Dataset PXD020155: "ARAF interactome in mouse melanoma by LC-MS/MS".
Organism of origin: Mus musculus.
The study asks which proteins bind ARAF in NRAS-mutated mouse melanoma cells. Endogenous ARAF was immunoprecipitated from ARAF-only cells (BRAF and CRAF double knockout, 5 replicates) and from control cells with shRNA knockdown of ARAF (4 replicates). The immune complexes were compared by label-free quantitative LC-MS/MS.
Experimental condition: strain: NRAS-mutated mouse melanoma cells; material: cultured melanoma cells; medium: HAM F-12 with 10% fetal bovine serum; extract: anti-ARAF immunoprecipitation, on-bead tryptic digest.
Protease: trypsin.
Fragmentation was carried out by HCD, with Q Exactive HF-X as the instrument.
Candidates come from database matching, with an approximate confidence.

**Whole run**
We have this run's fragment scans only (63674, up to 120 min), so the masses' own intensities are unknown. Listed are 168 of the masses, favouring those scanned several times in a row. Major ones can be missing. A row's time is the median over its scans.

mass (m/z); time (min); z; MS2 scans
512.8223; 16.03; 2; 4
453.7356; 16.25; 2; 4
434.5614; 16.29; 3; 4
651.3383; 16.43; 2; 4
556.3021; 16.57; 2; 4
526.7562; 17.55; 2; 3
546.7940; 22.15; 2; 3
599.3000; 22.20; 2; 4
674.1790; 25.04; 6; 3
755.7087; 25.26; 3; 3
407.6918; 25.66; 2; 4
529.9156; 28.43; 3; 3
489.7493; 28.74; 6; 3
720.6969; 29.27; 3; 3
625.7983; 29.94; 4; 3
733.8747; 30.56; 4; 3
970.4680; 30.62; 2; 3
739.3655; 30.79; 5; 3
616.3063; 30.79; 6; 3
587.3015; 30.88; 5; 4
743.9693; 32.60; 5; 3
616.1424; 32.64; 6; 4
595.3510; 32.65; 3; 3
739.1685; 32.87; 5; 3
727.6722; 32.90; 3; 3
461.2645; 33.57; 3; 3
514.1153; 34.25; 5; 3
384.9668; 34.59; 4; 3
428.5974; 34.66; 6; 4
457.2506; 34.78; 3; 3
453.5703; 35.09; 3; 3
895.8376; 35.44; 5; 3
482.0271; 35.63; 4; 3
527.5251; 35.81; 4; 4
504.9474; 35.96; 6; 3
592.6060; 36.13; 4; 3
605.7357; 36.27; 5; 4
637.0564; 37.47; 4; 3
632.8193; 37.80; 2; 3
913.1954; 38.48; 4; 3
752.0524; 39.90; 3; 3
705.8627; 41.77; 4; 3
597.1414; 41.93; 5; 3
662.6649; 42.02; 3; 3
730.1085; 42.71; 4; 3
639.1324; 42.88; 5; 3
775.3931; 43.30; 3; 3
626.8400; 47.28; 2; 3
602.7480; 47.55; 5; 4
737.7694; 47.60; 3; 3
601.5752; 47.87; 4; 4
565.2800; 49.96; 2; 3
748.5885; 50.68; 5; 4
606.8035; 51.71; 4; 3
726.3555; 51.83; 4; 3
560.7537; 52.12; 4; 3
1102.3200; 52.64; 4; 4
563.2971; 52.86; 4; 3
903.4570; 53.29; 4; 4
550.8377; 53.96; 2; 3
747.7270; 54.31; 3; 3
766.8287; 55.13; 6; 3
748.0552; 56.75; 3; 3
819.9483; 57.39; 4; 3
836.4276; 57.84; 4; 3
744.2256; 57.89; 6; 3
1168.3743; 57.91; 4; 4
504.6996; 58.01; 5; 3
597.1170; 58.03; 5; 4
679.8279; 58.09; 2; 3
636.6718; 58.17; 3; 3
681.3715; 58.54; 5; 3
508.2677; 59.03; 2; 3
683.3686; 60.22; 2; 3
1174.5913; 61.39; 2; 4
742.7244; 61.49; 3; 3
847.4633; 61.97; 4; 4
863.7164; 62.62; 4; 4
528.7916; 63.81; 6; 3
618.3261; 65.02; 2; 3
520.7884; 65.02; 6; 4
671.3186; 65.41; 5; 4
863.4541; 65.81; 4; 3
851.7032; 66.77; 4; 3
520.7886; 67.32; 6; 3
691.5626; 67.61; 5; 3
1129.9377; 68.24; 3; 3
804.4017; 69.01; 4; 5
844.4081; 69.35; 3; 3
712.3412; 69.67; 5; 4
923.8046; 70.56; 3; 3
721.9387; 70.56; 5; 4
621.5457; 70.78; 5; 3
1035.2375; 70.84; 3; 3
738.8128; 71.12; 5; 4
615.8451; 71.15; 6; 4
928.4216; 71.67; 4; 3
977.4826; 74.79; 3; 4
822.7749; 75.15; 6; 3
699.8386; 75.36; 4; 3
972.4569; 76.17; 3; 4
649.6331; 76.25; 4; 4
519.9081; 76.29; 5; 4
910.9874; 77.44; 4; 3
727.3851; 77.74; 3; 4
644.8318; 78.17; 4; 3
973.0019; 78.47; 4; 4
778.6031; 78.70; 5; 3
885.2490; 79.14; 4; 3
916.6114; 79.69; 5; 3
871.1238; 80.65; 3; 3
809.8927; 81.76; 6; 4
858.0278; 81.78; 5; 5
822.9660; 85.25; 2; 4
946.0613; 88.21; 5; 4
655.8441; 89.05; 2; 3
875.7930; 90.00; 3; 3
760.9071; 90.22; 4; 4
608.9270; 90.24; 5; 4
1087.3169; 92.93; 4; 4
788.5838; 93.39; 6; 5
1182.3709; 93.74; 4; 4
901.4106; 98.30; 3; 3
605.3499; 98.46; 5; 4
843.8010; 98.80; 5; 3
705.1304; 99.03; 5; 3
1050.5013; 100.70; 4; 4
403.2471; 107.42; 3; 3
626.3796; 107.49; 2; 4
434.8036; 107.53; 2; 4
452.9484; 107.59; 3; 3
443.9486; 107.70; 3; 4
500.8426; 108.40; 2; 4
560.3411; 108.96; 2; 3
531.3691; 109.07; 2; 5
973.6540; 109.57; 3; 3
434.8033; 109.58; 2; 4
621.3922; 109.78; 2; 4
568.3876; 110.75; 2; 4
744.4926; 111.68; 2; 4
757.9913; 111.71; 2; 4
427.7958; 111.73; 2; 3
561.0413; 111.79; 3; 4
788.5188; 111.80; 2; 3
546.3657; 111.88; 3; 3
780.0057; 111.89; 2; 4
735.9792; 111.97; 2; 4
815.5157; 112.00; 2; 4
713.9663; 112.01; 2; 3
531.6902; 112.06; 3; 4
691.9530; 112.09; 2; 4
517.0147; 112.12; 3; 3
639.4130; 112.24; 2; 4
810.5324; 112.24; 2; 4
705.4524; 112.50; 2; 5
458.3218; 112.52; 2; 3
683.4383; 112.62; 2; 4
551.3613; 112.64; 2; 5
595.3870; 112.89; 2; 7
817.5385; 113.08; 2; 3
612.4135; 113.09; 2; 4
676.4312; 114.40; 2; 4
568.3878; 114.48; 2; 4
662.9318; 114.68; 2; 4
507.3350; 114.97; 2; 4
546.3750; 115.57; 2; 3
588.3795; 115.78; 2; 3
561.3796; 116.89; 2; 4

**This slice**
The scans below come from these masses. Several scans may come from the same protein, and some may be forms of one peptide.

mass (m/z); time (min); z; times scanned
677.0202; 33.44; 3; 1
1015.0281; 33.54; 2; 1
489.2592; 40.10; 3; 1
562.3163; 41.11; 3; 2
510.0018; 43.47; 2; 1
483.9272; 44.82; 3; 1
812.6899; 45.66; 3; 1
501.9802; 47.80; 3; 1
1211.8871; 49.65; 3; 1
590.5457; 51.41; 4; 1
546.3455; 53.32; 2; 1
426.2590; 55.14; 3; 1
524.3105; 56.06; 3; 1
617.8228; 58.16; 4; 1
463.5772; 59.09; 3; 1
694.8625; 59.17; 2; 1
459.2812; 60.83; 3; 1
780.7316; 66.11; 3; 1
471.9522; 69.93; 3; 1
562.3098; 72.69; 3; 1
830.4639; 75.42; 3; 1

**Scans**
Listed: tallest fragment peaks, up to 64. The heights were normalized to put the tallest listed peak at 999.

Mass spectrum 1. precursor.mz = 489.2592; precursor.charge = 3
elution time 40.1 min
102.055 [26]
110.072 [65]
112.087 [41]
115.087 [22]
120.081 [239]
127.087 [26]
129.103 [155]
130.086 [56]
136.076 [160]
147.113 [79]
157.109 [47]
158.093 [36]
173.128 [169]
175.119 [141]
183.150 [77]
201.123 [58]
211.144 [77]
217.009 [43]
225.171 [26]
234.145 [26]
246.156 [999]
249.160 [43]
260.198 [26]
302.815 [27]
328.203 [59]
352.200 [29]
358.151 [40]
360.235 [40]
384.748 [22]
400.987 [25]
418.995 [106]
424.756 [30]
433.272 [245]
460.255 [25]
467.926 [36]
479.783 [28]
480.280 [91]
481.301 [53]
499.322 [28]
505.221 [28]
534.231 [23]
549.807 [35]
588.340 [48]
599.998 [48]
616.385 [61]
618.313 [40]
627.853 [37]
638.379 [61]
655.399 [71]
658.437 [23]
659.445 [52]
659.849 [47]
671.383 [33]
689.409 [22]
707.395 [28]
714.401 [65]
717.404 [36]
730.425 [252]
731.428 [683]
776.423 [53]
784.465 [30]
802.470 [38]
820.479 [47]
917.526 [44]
Suggested sequence: FGYHIIM(+15.99)VEGRK [confident, 99%]
Peak assignments: 147.113 -> y1 +K, 360.235 -> y3 +GR, 588.340 -> y5 +VE, 549.807 -> y9²⁺, 659.849 -> y11²⁺ +GY, 505.221 -> b4, 129.103 -> y1-H2O, 130.086 -> y1-NH3, 671.383 -> y6-CH4SO, 784.465 -> y7-CH4SO, 627.853 -> y11-CH4SO²⁺, 467.926 -> prec-CH4SO³⁺, 102.055 -> immonium E, 110.072 -> immonium H, 112.087 -> immonium R-NH3, 120.081 -> immonium F, 136.076 -> immonium Y

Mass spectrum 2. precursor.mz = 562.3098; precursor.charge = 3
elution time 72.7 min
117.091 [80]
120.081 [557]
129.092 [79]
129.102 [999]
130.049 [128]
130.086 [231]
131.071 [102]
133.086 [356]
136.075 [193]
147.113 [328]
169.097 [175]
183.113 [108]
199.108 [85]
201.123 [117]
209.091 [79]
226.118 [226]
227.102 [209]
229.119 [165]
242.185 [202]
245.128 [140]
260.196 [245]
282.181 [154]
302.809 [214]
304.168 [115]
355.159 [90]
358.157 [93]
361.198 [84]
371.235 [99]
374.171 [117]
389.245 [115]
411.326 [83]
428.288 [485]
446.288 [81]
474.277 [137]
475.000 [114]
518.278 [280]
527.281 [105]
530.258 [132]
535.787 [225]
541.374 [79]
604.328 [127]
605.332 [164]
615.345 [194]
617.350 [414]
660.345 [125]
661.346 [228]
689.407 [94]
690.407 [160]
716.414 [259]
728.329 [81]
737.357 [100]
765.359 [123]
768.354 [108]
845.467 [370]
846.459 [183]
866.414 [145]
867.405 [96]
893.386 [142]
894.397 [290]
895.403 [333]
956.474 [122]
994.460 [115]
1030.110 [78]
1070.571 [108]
Suggested sequence: LKFPEPQEVVEELK [confident, 99%]
Peak assignments: 147.113 -> y1 +K, 260.196 -> y2 +L, 389.245 -> y3 +E, 518.278 -> y4 +E, 617.350 -> y5 +V, 716.414 -> y6 +V, 845.467 -> y7 +E, 1070.571 -> y9 +PQ, 535.787 -> y9²⁺, 242.185 -> b2 +LK, 615.345 -> b5 +FPE, 129.102 -> y1-H2O, 130.086 -> y1-NH3, 371.235 -> y3-H2O, 527.281 -> y9-NH3²⁺, 355.159 -> internal-EPQ, 358.157 -> internal-VEE, 374.171 -> internal-FPE, 120.081 -> immonium F

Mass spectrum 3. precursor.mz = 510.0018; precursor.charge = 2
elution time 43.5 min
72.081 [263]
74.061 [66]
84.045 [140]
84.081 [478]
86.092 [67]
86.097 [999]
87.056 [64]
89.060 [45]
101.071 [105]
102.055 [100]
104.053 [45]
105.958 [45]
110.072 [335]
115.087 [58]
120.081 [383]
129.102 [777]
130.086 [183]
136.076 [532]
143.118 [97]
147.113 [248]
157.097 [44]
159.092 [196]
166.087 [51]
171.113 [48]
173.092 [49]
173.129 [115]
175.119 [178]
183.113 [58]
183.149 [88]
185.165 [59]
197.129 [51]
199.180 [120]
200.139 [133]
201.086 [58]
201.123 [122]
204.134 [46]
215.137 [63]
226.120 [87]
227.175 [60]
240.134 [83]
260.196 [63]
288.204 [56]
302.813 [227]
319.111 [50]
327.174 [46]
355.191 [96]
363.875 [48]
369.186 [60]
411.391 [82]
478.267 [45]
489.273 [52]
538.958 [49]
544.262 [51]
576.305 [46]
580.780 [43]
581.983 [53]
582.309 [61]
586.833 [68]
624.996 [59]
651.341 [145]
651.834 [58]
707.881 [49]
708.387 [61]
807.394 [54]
Suggested sequence: no reliable match

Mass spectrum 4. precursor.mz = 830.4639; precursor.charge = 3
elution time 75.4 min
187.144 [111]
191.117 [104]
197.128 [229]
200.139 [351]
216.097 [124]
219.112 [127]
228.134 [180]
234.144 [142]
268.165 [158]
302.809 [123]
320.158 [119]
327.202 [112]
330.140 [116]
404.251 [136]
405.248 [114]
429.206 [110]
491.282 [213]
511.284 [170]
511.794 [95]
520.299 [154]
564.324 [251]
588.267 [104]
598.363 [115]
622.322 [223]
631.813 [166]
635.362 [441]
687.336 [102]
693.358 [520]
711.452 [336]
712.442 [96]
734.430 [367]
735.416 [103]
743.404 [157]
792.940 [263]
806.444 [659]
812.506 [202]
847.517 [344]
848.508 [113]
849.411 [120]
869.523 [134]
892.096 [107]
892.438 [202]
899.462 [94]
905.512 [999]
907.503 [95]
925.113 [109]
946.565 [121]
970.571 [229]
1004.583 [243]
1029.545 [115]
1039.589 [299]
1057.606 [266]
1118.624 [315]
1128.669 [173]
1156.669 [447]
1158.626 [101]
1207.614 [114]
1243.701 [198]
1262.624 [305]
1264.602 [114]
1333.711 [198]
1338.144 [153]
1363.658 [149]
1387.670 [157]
Suggested sequence: RLIQSITGTSVSQNVVIAMSGISK [confident, 99%]
Peak assignments: 234.144 -> y2 +SK, 404.251 -> y4 +GI, 491.282 -> y5 +S, 622.322 -> y6 +M, 693.358 -> y7 +A, 806.444 -> y8 +I, 905.512 -> y9 +V, 1004.583 -> y10 +V, 1118.624 -> y11 +N, 1333.711 -> y13 +SQ, 598.363 -> b5, 711.452 -> b6 +I, 812.506 -> b7 +T, 869.523 -> b8 +G, 970.571 -> b9 +T, 1057.606 -> b10 +S, 1156.669 -> b11 +V, 1243.701 -> b12 +S, 743.404 -> b14²⁺ +QN, 792.940 -> b15²⁺ +V, 1158.626 -> y23-NH3²⁺, 1039.589 -> b10-H2O, 520.299 -> b10-H2O²⁺, 1128.669 -> a11, 216.097 -> internal-QS, 330.140 -> internal-SQN, 429.206 -> internal-VSQN

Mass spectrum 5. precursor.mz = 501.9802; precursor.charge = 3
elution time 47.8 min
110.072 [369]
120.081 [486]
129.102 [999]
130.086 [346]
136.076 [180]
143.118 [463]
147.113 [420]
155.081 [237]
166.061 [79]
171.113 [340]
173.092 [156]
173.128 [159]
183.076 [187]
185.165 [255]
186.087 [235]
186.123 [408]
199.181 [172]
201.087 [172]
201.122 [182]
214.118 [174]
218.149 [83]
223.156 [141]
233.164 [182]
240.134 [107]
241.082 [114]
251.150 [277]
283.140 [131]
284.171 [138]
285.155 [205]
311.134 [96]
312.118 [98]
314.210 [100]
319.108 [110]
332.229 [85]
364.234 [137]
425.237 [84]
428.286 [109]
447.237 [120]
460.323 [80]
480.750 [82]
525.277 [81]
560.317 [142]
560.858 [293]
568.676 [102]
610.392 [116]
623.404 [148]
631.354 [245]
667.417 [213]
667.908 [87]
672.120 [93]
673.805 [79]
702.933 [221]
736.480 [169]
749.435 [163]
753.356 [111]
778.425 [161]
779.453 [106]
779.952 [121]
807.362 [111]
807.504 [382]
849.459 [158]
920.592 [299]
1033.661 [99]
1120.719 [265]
Suggested sequence: VANVSLLALYKGKK [confident, 99%]
Peak assignments: 147.113 -> y1 +K, 332.229 -> y3 +GK, 460.323 -> y4 +K, 807.504 -> y7 +ALY, 920.592 -> y8 +L, 560.858 -> y10²⁺ +SL, 610.392 -> y11²⁺ +V, 667.417 -> y12²⁺ +N, 702.933 -> y13²⁺ +A, 171.113 -> b2 +VA, 285.155 -> b3 +N, 129.102 -> y1-H2O, 130.086 -> y1-NH3, 143.118 -> a2, 314.210 -> internal-SLL, 136.076 -> immonium Y

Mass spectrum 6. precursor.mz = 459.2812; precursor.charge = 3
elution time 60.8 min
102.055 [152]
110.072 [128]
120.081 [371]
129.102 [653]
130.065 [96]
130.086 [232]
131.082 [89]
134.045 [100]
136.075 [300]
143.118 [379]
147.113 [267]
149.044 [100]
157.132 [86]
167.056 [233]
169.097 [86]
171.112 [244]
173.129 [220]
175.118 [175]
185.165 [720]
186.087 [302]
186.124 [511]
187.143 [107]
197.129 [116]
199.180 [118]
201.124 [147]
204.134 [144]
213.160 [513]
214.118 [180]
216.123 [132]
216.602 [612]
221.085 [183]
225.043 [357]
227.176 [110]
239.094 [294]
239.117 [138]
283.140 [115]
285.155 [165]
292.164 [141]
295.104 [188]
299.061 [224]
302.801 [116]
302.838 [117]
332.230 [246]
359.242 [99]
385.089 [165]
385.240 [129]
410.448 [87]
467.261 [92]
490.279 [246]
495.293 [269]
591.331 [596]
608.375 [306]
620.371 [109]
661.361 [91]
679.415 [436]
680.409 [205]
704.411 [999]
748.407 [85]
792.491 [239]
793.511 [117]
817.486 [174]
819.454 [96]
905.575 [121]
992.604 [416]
Compared with scan 5, the neutral mass is about 128.10 Da lighter. Recurring here: that scan's b2, b3 and y1. Shifted by that mass: that scan's y3 to 204.134 (y2 here), y4 to 332.230 (y3 here), y7 to 679.415 (y6 here), y8 to 792.491 (y7 here).
Suggested sequence: VANVSLLALYKGK [confident, 99%]
Peak assignments: 147.113 -> y1 +K, 204.134 -> y2 +G, 332.230 -> y3 +K, 495.293 -> y4 +Y, 608.375 -> y5 +L, 679.415 -> y6 +A, 792.491 -> y7 +L, 905.575 -> y8 +L, 992.604 -> y9 +S, 171.112 -> b2 +VA, 285.155 -> b3 +N, 129.102 -> y1-H2O, 130.086 -> y1-NH3, 186.124 -> y2-H2O, 143.118 -> a2, 136.075 -> immonium Y

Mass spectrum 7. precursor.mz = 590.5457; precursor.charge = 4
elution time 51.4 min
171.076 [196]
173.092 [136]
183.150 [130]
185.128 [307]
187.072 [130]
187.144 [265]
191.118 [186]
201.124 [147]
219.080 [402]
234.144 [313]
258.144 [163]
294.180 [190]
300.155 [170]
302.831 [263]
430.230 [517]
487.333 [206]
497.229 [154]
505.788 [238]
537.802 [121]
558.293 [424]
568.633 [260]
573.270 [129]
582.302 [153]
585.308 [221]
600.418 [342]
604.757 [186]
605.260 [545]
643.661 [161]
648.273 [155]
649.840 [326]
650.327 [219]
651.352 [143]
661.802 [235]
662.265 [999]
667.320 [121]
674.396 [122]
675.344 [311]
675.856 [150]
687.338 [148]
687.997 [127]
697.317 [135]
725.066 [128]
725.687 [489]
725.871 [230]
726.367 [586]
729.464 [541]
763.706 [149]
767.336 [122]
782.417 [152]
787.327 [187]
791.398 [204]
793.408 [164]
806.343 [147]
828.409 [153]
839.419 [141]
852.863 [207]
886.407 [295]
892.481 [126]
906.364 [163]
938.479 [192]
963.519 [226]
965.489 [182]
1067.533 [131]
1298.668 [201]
Suggested sequence: ALDMSYDHKPEDEVELARIK [fairly confident, 90%]
Peak assignments: 487.333 -> y4, 600.418 -> y5 +L, 729.464 -> y6 +E, 649.840 -> y11²⁺, 782.417 -> y13²⁺ +HK, 643.661 -> y16³⁺ +SYD, 687.338 -> y17³⁺ +M, 725.687 -> y18³⁺ +D, 185.128 -> b2 +AL, 300.155 -> b3 +D

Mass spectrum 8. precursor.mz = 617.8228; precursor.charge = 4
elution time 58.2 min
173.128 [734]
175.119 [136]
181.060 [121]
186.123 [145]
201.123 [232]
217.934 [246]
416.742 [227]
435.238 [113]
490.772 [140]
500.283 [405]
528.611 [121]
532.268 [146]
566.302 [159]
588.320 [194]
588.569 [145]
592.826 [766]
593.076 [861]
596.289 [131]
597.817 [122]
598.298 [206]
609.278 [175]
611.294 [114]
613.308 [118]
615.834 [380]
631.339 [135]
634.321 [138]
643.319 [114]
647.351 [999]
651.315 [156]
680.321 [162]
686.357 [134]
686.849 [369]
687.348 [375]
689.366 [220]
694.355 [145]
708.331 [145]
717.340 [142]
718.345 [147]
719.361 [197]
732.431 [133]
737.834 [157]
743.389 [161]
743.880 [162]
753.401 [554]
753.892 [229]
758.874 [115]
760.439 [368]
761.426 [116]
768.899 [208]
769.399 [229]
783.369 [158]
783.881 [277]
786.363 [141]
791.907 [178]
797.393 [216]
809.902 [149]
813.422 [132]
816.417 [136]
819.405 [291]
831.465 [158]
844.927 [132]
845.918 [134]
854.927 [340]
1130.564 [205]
Suggested sequence: RTELFIAAEGIHTGQFVYCGKK [fairly confident, 90%]
Peak assignments: 435.238 -> y4, 598.298 -> y5 +Y, 1130.564 -> y10, 634.321 -> y11²⁺ +H, 719.361 -> y13²⁺ +GI, 783.881 -> y14²⁺ +E, 819.405 -> y15²⁺ +A, 854.927 -> y16²⁺ +A, 500.283 -> b4, 647.351 -> b5 +F, 760.439 -> b6 +I, 831.465 -> b7 +A, 845.918 -> y16-H2O²⁺, 592.826 -> b11-NH3²⁺

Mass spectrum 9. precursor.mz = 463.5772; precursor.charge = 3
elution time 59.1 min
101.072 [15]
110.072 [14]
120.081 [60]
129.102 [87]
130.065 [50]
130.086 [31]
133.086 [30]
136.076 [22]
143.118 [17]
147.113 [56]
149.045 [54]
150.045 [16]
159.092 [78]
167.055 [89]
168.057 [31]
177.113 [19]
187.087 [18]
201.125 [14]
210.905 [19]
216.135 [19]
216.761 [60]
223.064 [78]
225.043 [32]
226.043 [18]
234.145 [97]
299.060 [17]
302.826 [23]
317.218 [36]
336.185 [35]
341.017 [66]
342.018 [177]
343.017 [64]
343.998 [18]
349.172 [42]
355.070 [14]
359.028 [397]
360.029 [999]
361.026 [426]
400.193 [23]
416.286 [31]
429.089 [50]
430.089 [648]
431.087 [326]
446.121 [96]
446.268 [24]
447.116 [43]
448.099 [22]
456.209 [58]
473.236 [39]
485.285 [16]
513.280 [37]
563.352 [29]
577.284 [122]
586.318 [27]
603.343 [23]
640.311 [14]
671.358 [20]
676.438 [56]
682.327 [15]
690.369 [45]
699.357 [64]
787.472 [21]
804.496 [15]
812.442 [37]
Suggested sequence: NERLWLLDDSK [fairly confident, 90%]
Peak assignments: 147.113 -> y1 +K, 234.145 -> y2 +S, 349.172 -> y3 +D, 577.284 -> y5 +LD, 690.369 -> y6 +L, 400.193 -> b3 +NER, 513.280 -> b4 +L, 699.357 -> b5 +W, 812.442 -> b6 +L, 129.102 -> y1-H2O, 130.086 -> y1-NH3, 216.135 -> y2-H2O, 682.327 -> b5-NH3, 485.285 -> a4, 671.358 -> a5, 159.092 -> immonium W
Probably mixed in: KETNIQLFVGLK (3+), giving 317.218 -> y3, 416.286 -> y4, 473.236 -> b4, 563.352 -> y5, 586.318 -> b5, 676.438 -> y6, 804.496 -> y7

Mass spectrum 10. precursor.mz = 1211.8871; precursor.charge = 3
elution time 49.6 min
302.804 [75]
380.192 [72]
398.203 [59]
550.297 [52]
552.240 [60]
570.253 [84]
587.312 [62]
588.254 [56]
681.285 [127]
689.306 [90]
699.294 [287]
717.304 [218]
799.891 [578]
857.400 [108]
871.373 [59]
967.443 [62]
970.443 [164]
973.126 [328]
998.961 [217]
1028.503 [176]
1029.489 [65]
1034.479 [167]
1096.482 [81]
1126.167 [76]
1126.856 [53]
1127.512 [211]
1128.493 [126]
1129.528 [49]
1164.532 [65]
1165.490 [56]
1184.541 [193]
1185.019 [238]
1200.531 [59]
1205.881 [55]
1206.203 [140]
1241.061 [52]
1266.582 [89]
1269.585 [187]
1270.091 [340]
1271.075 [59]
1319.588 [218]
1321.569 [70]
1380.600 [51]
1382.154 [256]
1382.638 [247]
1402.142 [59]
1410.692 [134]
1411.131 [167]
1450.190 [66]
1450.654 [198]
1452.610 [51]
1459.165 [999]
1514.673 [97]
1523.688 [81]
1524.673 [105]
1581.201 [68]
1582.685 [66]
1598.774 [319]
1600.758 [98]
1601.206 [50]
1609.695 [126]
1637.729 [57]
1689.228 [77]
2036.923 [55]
Suggested sequence: SGIGTGDEPGPQGLNGEAGPEDPSRETPSQENGPTAK [fairly confident, 90%]
Peak assignments: 587.312 -> y6, 1028.503 -> y10, 1129.528 -> y11 +T, 1598.774 -> y15, 799.891 -> y15²⁺, 857.400 -> y16²⁺ +D, 970.443 -> y18²⁺ +PE, 998.961 -> y19²⁺ +G, 1034.479 -> y20²⁺ +A, 1127.512 -> y22²⁺ +GE, 1184.541 -> y23²⁺ +N, 1241.061 -> y24²⁺ +L, 1269.585 -> y25²⁺ +G, 1382.154 -> y27²⁺ +PQ, 1459.165 -> y29²⁺ +PG, 1523.688 -> y30²⁺ +E, 1126.167 -> y34³⁺, 588.254 -> b7, 717.304 -> b8 +E, 871.373 -> b10 +PG, 1096.482 -> b12 +PQ, 1266.582 -> b14 +GL, 1637.729 -> b18, 1581.201 -> b32²⁺, 1609.695 -> b33²⁺ +G, 1402.142 -> y28-NH3²⁺, 1450.190 -> y29-H2O²⁺, 1514.673 -> y30-H2O²⁺, 398.203 -> b5-H2O, 570.253 -> b7-H2O, 699.294 -> b8-H2O, 1450.654 -> b30-H2O²⁺, 1601.206 -> b33-NH3²⁺, 689.306 -> a8, 1205.881 -> prec-H2O³⁺, 1206.203 -> prec-NH3³⁺, 380.192 -> internal-PGPQ, 550.297 -> internal-PGPQGL, 1270.091 -> y25²⁺ M+1

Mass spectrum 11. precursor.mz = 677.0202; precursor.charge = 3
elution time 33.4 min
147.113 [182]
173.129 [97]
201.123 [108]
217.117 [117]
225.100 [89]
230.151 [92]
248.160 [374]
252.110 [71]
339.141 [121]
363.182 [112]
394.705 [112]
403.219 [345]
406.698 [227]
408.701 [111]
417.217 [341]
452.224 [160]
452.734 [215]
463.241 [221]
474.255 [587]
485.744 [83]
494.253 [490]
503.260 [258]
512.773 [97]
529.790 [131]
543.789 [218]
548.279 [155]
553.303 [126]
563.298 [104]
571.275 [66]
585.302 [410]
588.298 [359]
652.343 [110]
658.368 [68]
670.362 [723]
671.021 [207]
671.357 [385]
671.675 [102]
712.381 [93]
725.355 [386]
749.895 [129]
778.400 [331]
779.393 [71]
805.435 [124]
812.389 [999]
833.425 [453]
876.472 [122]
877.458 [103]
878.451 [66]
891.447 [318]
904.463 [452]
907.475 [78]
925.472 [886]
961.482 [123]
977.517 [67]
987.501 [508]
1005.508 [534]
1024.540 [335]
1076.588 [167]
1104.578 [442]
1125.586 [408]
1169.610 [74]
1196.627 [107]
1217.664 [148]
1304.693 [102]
Suggested sequence: LARASGNYATVISHNPETK [confident, 99%]
Peak assignments: 147.113 -> y1 +K, 248.160 -> y2 +T, 474.255 -> y4 +PE, 588.298 -> y5 +N, 725.355 -> y6 +H, 363.182 -> y6²⁺, 812.389 -> y7 +S, 406.698 -> y7²⁺, 925.472 -> y8 +I, 463.241 -> y8²⁺, 1024.540 -> y9 +V, 512.773 -> y9²⁺, 1125.586 -> y10 +T, 563.298 -> y10²⁺, 1196.627 -> y11 +A, 670.362 -> b7, 833.425 -> b8 +Y, 417.217 -> b8²⁺, 904.463 -> b9 +A, 452.734 -> b9²⁺, 1005.508 -> b10 +T, 503.260 -> b10²⁺, 1104.578 -> b11 +V, 1217.664 -> b12 +I, 1304.693 -> b13 +S, 778.400 -> b15²⁺ +HN, 891.447 -> b17²⁺ +PE, 230.151 -> y2-H2O, 571.275 -> y5-NH3, 408.701 -> b8-NH3²⁺, 987.501 -> b10-H2O, 494.253 -> b10-H2O²⁺, 543.789 -> b11-H2O²⁺, 712.381 -> b14-H2O²⁺, 805.435 -> a8, 876.472 -> a9, 977.517 -> a10, 1076.588 -> a11, 671.021 -> prec-H2O³⁺, 173.129 -> internal-TV-CO, 201.123 -> internal-TV, 225.100 -> internal-SH, 252.110 -> internal-HN, 339.141 -> internal-SHN, 452.224 -> internal-ISHN, 671.357 -> prec-H2O³⁺ M+1

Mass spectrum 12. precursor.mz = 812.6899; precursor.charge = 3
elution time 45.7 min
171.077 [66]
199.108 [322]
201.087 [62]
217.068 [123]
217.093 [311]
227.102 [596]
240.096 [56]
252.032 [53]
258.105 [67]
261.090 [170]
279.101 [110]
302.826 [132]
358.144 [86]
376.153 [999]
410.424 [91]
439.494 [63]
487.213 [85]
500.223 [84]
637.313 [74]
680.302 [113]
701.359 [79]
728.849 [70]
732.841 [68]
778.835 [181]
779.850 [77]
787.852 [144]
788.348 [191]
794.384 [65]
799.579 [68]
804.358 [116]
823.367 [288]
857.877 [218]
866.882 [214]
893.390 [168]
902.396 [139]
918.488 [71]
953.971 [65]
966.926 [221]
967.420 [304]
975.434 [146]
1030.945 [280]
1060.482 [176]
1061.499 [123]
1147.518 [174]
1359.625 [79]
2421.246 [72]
Suggested sequence: TNFHQRFESPDSQASAEQPEM [confident, 99%]
Peak assignments: 279.101 -> y2 +EM, 376.153 -> y3 +P, 500.223 -> b4, 1060.482 -> b8, 1147.518 -> b9 +S, 1359.625 -> b11 +PD, 680.302 -> b11²⁺, 787.852 -> b13²⁺ +SQ, 823.367 -> b14²⁺ +A, 866.882 -> b15²⁺ +S, 902.396 -> b16²⁺ +A, 966.926 -> b17²⁺ +E, 1030.945 -> b18²⁺ +Q, 261.090 -> y2-H2O, 358.144 -> y3-H2O, 778.835 -> b13-H2O²⁺, 857.877 -> b15-H2O²⁺, 893.390 -> b16-H2O²⁺, 199.108 -> internal-PE-CO, 201.087 -> internal-AE, 227.102 -> internal-PE, 240.096 -> internal-EQ-H2O, 258.105 -> internal-EQ, 788.348 -> b13²⁺ M+1, 967.420 -> b17²⁺ M+1

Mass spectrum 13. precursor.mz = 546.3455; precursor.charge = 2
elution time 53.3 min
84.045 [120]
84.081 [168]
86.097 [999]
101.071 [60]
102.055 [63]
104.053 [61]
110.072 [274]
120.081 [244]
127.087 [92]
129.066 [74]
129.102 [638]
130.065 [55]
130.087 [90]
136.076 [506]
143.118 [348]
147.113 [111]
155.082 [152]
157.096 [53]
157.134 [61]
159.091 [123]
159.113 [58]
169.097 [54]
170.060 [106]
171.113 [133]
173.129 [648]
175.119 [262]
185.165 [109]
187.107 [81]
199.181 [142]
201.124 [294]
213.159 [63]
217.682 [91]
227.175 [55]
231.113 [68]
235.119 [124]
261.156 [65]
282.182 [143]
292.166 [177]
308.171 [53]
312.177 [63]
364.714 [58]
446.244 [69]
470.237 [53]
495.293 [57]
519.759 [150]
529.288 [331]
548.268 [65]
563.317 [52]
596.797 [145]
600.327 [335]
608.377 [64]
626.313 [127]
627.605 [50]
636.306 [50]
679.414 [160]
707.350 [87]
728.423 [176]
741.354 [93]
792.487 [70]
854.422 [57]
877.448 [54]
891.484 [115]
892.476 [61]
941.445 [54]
Against scan 6, the neutral mass is about 284.15 Da lighter. The peaks in common include scan 6's y1, y4, y5 and y6.
Suggested sequence: VSLLALYKGK [fairly confident, 95%]
Peak assignments: 147.113 -> y1 +K, 495.293 -> y4 +YKG, 608.377 -> y5 +L, 679.414 -> y6 +A, 187.107 -> b2 +VS, 129.102 -> y1-H2O, 130.087 -> y1-NH3, 169.097 -> b2-H2O, 282.182 -> b3-H2O, 159.113 -> a2, 84.081 -> immonium K-NH3, 86.097 -> immonium L/I, 136.076 -> immonium Y

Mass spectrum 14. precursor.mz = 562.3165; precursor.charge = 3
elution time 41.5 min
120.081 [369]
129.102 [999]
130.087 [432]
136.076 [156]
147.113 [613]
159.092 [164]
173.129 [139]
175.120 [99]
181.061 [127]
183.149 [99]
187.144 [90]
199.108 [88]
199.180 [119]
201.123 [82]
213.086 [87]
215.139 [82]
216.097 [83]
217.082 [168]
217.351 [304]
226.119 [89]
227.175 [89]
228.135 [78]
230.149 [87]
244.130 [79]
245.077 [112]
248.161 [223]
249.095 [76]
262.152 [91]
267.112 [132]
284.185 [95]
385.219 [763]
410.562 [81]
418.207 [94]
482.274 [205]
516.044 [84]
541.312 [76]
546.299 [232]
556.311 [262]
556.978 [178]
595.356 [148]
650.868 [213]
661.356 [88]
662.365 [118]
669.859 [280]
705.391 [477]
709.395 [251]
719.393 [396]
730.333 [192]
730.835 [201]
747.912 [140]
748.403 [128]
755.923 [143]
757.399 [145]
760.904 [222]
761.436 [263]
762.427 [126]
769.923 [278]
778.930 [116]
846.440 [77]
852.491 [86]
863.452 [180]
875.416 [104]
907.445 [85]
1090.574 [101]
Suggested sequence: RLDPINLTDRGSVTK [confident, 99%]
Peak assignments: 147.113 -> y1 +K, 248.161 -> y2 +T, 863.452 -> y8, 1090.574 -> y10 +NL, 650.868 -> y12²⁺ +PI, 385.219 -> b3 +RLD, 482.274 -> b4 +P, 595.356 -> b5 +I, 709.395 -> b6 +N, 669.859 -> b12²⁺, 719.393 -> b13²⁺ +V, 769.923 -> b14²⁺ +T, 129.102 -> y1-H2O, 130.087 -> y1-NH3, 230.149 -> y2-H2O, 846.440 -> y8-NH3, 755.923 -> y14-H2O²⁺, 661.356 -> b12-NH3²⁺, 760.904 -> b14-H2O²⁺, 556.311 -> prec-H2O³⁺, 173.129 -> internal-VT-CO, 187.144 -> internal-LT-CO, 201.123 -> internal-VT, 213.086 -> internal-DP, 215.139 -> internal-LT, 217.082 -> internal-TD, 226.119 -> internal-GSV-H2O, 228.135 -> internal-IN, 244.130 -> internal-GSV

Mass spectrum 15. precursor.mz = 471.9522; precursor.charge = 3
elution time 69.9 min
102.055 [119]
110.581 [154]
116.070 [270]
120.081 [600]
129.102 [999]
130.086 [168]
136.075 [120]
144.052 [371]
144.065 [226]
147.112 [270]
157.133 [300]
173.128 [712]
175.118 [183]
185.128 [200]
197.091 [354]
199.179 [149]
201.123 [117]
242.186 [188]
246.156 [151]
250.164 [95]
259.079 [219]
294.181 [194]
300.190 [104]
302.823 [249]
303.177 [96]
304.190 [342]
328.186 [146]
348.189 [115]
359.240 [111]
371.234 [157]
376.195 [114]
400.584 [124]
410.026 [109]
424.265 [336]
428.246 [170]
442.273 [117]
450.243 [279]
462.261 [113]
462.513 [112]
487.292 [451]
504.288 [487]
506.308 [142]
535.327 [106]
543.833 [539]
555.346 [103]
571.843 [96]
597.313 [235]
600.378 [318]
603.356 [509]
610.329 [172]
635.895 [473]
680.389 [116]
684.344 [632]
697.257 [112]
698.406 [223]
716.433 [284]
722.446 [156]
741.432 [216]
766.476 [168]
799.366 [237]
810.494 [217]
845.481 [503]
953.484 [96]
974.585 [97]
Suggested sequence: (+42.01)-TAIIKEIVSRNK [confident, 99%]
Peak assignments: 147.112 -> y1 +K, 504.288 -> y4 +SRN, 603.356 -> y5 +V, 716.433 -> y6 +I, 845.481 -> y7 +E, 487.292 -> y8²⁺ +K, 543.833 -> y9²⁺ +I, 600.378 -> y10²⁺ +I, 400.584 -> y10³⁺, 635.895 -> y11²⁺ +A, 424.265 -> y11³⁺, 144.065 -> b1 +(+42.01)-T, 328.186 -> b3 +AI, 698.406 -> b6 +IKE, 129.102 -> y1-H2O, 130.086 -> y1-NH3, 197.091 -> b2-H2O, 116.070 -> a1, 300.190 -> a3, 102.055 -> immonium E

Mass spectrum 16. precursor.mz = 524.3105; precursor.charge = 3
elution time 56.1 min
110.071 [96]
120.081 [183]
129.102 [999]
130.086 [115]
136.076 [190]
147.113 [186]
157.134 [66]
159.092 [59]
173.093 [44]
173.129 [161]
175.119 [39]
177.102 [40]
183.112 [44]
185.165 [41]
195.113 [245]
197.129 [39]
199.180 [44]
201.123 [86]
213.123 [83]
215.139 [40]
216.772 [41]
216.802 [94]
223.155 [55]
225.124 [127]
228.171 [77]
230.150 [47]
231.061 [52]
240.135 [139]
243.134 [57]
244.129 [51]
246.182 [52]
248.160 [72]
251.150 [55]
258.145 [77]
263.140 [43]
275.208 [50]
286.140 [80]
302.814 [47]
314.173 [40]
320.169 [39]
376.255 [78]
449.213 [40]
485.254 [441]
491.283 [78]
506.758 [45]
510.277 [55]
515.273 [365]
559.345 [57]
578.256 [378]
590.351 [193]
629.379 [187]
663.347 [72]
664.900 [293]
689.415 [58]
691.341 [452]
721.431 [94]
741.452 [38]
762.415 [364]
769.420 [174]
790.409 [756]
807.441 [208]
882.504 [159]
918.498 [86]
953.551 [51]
Suggested sequence: (+42.01)-SLALRGELVVDKTK [confident, 99%]
Peak assignments: 147.113 -> y1 +K, 248.160 -> y2 +T, 376.255 -> y3 +K, 491.283 -> y4 +D, 590.351 -> y5 +V, 689.415 -> y6 +V, 629.379 -> y11²⁺, 664.900 -> y12²⁺ +A, 243.134 -> b2 +(+42.01)-SL, 314.173 -> b3 +A, 769.420 -> b7, 882.504 -> b8 +L, 129.102 -> y1-H2O, 130.086 -> y1-NH3, 230.150 -> y2-H2O, 225.124 -> b2-H2O, 215.139 -> a2

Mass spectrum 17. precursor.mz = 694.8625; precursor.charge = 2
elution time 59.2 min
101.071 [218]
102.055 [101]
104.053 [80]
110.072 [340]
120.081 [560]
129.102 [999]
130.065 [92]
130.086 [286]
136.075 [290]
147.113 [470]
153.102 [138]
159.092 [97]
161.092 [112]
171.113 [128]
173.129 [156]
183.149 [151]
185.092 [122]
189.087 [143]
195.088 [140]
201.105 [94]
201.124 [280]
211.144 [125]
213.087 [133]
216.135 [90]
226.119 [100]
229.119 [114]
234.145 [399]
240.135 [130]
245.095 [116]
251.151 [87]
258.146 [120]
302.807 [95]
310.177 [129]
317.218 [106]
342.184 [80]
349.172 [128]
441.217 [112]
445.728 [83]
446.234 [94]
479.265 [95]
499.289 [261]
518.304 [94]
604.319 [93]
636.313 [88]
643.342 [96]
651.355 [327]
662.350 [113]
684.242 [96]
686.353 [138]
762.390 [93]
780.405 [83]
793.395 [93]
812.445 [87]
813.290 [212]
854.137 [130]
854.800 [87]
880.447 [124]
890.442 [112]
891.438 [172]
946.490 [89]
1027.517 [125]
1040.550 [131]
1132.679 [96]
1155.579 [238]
The same neutral mass as scan 9, at another charge and at about the same time. The peaks in common include that scan's b6, y1, y2 and y3.
Suggested sequence: NERLWLLDDSK [fairly confident, 90%]
Peak assignments: 147.113 -> y1 +K, 234.145 -> y2 +S, 349.172 -> y3 +D, 812.445 -> b6, 1040.550 -> b8 +LD, 1155.579 -> b9 +D, 129.102 -> y1-H2O, 130.086 -> y1-NH3, 216.135 -> y2-H2O, 686.353 -> prec-NH3²⁺, 102.055 -> immonium E, 159.092 -> immonium W

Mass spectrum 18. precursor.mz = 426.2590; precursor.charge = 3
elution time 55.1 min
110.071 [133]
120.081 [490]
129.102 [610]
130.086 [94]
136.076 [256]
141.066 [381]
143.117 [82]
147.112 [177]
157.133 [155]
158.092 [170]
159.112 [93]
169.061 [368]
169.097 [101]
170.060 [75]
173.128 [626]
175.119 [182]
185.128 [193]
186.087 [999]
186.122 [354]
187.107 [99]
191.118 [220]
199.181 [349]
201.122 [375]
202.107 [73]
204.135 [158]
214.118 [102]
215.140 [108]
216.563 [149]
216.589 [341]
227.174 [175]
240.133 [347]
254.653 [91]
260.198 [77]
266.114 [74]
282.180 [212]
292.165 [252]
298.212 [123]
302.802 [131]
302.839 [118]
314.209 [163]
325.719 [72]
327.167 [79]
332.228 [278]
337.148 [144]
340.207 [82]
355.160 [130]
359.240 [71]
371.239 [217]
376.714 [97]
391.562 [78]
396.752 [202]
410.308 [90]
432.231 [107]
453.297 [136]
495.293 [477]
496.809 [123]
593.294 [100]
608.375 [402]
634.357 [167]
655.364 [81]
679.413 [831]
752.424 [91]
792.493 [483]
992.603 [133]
Against scan 6, the neutral mass is about 99.07 Da lighter. Recurring here: scan 6's y1, y2, y3, y4, y5, y6, y7 and y9. Shifted by that mass: that scan's b3 to 186.087 (b2 here).
Suggested sequence: ANVSLLALYKGK [confident, 99%]
Peak assignments: 147.112 -> y1 +K, 204.135 -> y2 +G, 332.228 -> y3 +K, 495.293 -> y4 +Y, 608.375 -> y5 +L, 679.413 -> y6 +A, 340.207 -> y6²⁺, 792.493 -> y7 +L, 396.752 -> y7²⁺, 453.297 -> y8²⁺ +L, 992.603 -> y9 +S, 496.809 -> y9²⁺, 186.087 -> b2 +AN, 129.102 -> y1-H2O, 130.086 -> y1-NH3, 186.122 -> y2-H2O, 187.107 -> y2-NH3, 169.061 -> b2-NH3, 355.160 -> b4-NH3, 158.092 -> a2, 157.133 -> internal-LA-CO, 173.128 -> internal-SL-CO, 185.128 -> internal-LA, 199.181 -> internal-LL-CO, 201.122 -> internal-SL, 214.118 -> internal-NV, 227.174 -> internal-LL, 292.165 -> internal-YK, 298.212 -> internal-LLA, 314.209 -> internal-SLL, 136.076 -> immonium Y

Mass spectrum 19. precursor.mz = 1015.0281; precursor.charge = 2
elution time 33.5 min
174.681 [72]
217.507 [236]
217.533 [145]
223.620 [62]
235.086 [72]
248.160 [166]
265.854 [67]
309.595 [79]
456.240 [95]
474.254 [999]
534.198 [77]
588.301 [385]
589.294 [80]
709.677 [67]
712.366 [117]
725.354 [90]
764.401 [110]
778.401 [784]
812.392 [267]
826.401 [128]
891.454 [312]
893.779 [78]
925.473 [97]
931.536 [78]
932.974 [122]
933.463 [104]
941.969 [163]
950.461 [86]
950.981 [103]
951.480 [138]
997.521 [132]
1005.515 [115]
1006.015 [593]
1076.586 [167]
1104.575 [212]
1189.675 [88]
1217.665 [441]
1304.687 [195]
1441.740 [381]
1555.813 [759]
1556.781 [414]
Same neutral mass as scan 11, in a different charge state and at about the same time. The peaks in common include scan 11's b15²⁺, b17²⁺, y2, y4, y5, y6, y7 and y8.
Suggested sequence: LARASGNYATVISHNPETK [fairly confident, 90%]
Peak assignments: 248.160 -> y2 +TK, 474.254 -> y4 +PE, 588.301 -> y5 +N, 725.354 -> y6 +H, 812.392 -> y7 +S, 925.473 -> y8 +I, 1005.515 -> b10, 1104.575 -> b11 +V, 1217.665 -> b12 +I, 1304.687 -> b13 +S, 1441.740 -> b14 +H, 1555.813 -> b15 +N, 778.401 -> b15²⁺, 891.454 -> b17²⁺ +PE, 941.969 -> b18²⁺ +T, 456.240 -> y4-H2O, 712.366 -> b14-H2O²⁺, 932.974 -> b18-H2O²⁺, 933.463 -> b18-NH3²⁺, 1076.586 -> a11, 1189.675 -> a12, 1006.015 -> prec-H2O²⁺

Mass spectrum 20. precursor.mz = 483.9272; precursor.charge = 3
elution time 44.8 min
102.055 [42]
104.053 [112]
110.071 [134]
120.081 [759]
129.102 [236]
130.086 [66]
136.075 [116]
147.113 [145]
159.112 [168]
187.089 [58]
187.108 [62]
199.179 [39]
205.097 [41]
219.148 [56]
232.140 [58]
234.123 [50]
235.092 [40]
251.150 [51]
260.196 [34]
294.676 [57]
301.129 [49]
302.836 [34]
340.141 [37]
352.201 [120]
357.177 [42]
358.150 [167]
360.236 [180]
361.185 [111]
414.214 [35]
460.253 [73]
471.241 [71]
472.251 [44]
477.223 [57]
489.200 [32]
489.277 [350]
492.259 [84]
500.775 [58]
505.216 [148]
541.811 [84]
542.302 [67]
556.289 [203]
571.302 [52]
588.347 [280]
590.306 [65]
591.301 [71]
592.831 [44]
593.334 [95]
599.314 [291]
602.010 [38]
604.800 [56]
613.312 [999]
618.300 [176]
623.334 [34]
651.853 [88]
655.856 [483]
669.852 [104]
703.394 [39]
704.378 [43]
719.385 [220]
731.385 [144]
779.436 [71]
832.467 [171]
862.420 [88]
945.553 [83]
Relative to scan 1, the neutral mass is about 16.00 Da lighter. Recurring here: scan 1's b4, y1, y3 and y5. Moved by the same mass, divided by the ion's charge: scan 1's y9²⁺ to 541.811, y11²⁺ to 651.853.
Suggested sequence: FGYHIIMVEGRK [confident, 99%]
Peak assignments: 147.113 -> y1 +K, 360.236 -> y3 +GR, 489.277 -> y4 +E, 588.347 -> y5 +V, 294.676 -> y5²⁺, 719.385 -> y6 +M, 832.467 -> y7 +I, 945.553 -> y8 +I, 541.811 -> y9²⁺ +H, 623.334 -> y10²⁺ +Y, 651.853 -> y11²⁺ +G, 205.097 -> b2 +FG, 505.216 -> b4 +YH, 618.300 -> b5 +I, 731.385 -> b6 +I, 862.420 -> b7 +M, 129.102 -> y1-H2O, 130.086 -> y1-NH3, 472.251 -> y4-NH3, 187.089 -> b2-H2O, 477.223 -> a4, 590.306 -> a5, 703.394 -> a6, 251.150 -> internal-HI, 301.129 -> internal-YH, 358.150 -> internal-GYH, 414.214 -> internal-YHI, 102.055 -> immonium E, 104.053 -> immonium M, 110.071 -> immonium H, 120.081 -> immonium F, 136.075 -> immonium Y

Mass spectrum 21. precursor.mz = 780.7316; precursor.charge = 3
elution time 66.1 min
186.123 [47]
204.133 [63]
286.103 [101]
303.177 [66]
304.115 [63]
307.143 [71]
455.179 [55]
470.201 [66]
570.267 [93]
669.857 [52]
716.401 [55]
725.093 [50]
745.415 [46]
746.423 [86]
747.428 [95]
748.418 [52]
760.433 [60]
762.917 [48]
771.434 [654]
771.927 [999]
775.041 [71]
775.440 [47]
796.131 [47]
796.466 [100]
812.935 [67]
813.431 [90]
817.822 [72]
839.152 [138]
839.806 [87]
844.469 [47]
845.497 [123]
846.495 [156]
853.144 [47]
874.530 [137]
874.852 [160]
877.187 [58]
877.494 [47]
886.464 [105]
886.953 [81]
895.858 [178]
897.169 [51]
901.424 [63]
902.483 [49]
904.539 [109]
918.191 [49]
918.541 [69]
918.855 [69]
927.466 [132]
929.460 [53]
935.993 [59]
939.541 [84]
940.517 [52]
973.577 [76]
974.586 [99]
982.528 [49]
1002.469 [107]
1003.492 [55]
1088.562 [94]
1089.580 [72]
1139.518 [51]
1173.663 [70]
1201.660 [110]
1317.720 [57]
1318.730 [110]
Against scan 8, the neutral mass is about 128.09 Da lighter. Shared peaks include that scan's b6. Shifted by that mass, divided by the ion's charge: that scan's y4 to 307.143 (y3 here), y5 to 470.201 (y4 here), y10 to 1002.469 (y9 here), y11²⁺ to 570.267 (y10²⁺ here).
Suggested sequence: RTELFIAAEGIHTGQFVYCGK [confident, 99%]
Peak assignments: 204.133 -> y2 +GK, 307.143 -> y3 +C, 470.201 -> y4 +Y, 901.424 -> y8, 1002.469 -> y9 +T, 1139.518 -> y10 +H, 570.267 -> y10²⁺, 760.433 -> b6, 1088.562 -> b10, 1201.660 -> b11 +I, 669.857 -> b12²⁺ +H, 812.935 -> b15²⁺ +TGQ, 886.464 -> b16²⁺ +F, 935.993 -> b17²⁺ +V, 186.123 -> y2-H2O, 927.466 -> b17-NH3²⁺, 1173.663 -> a11, 775.041 -> prec-NH3³⁺, 813.431 -> b15²⁺ M+1

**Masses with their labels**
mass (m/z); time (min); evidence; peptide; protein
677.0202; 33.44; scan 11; LARASGNYATVISHNPETK; Rpl8
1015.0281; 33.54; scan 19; LARASGNYATVISHNPETK; Rpl8
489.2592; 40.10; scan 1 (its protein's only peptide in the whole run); FGYHIIM(+15.99)VEGRK; Pin4 (rests on one peptide)
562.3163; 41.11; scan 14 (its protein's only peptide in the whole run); RLDPINLTDRGSVTK; RtcA (rests on one peptide)
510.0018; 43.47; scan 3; no label; -
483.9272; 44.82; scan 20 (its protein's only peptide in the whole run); FGYHIIMVEGRK; Pin4 (rests on one peptide)
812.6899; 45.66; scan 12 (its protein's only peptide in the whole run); TNFHQRFESPDSQASAEQPEM; Vps26a (rests on one peptide)
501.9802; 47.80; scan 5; VANVSLLALYKGKK; Rps23
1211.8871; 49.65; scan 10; SGIGTGDEPGPQGLNGEAGPEDPSRETPSQENGPTAK; Ppm1g
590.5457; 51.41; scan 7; ALDMSYDHKPEDEVELARIK; Ppm1g
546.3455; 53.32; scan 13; VSLLALYKGK; Rps23
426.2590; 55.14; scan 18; ANVSLLALYKGK; Rps23
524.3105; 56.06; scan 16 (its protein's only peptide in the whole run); (+42.01)-SLALRGELVVDKTK; Cetn3 (rests on one peptide)
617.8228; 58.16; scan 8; RTELFIAAEGIHTGQFVYCGKK; Rpl8
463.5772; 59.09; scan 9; NERLWLLDDSK; Nck1 (or a close relative)
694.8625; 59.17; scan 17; NERLWLLDDSK; Nck1 (or a close relative)
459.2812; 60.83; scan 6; VANVSLLALYKGK; Rps23
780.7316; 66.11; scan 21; RTELFIAAEGIHTGQFVYCGK; Rpl8
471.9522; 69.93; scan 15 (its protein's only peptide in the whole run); (+42.01)-TAIIKEIVSRNK; Pten (rests on one peptide)
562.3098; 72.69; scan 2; LKFPEPQEVVEELK; Selenoh
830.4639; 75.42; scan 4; RLIQSITGTSVSQNVVIAMSGISK; Taf11

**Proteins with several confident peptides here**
- Scans 5, 6, 13 and 18: 4 peptides of Small ribosomal subunit protein uS12 (Rps23, P62267). These scans cover residues 125-138 of its 143 residues.
- Scans 7 and 10: 2 peptides of Protein phosphatase 1G (Ppm1g, Q61074). These scans cover residues 173-209 and 356-375 of its 542 residues.
- Scans 8, 11, 19 and 21: 3 peptides of Large ribosomal subunit protein uL2 (Rpl8, P62918). These scans cover residues 72-93 and 126-144 of its 257 residues.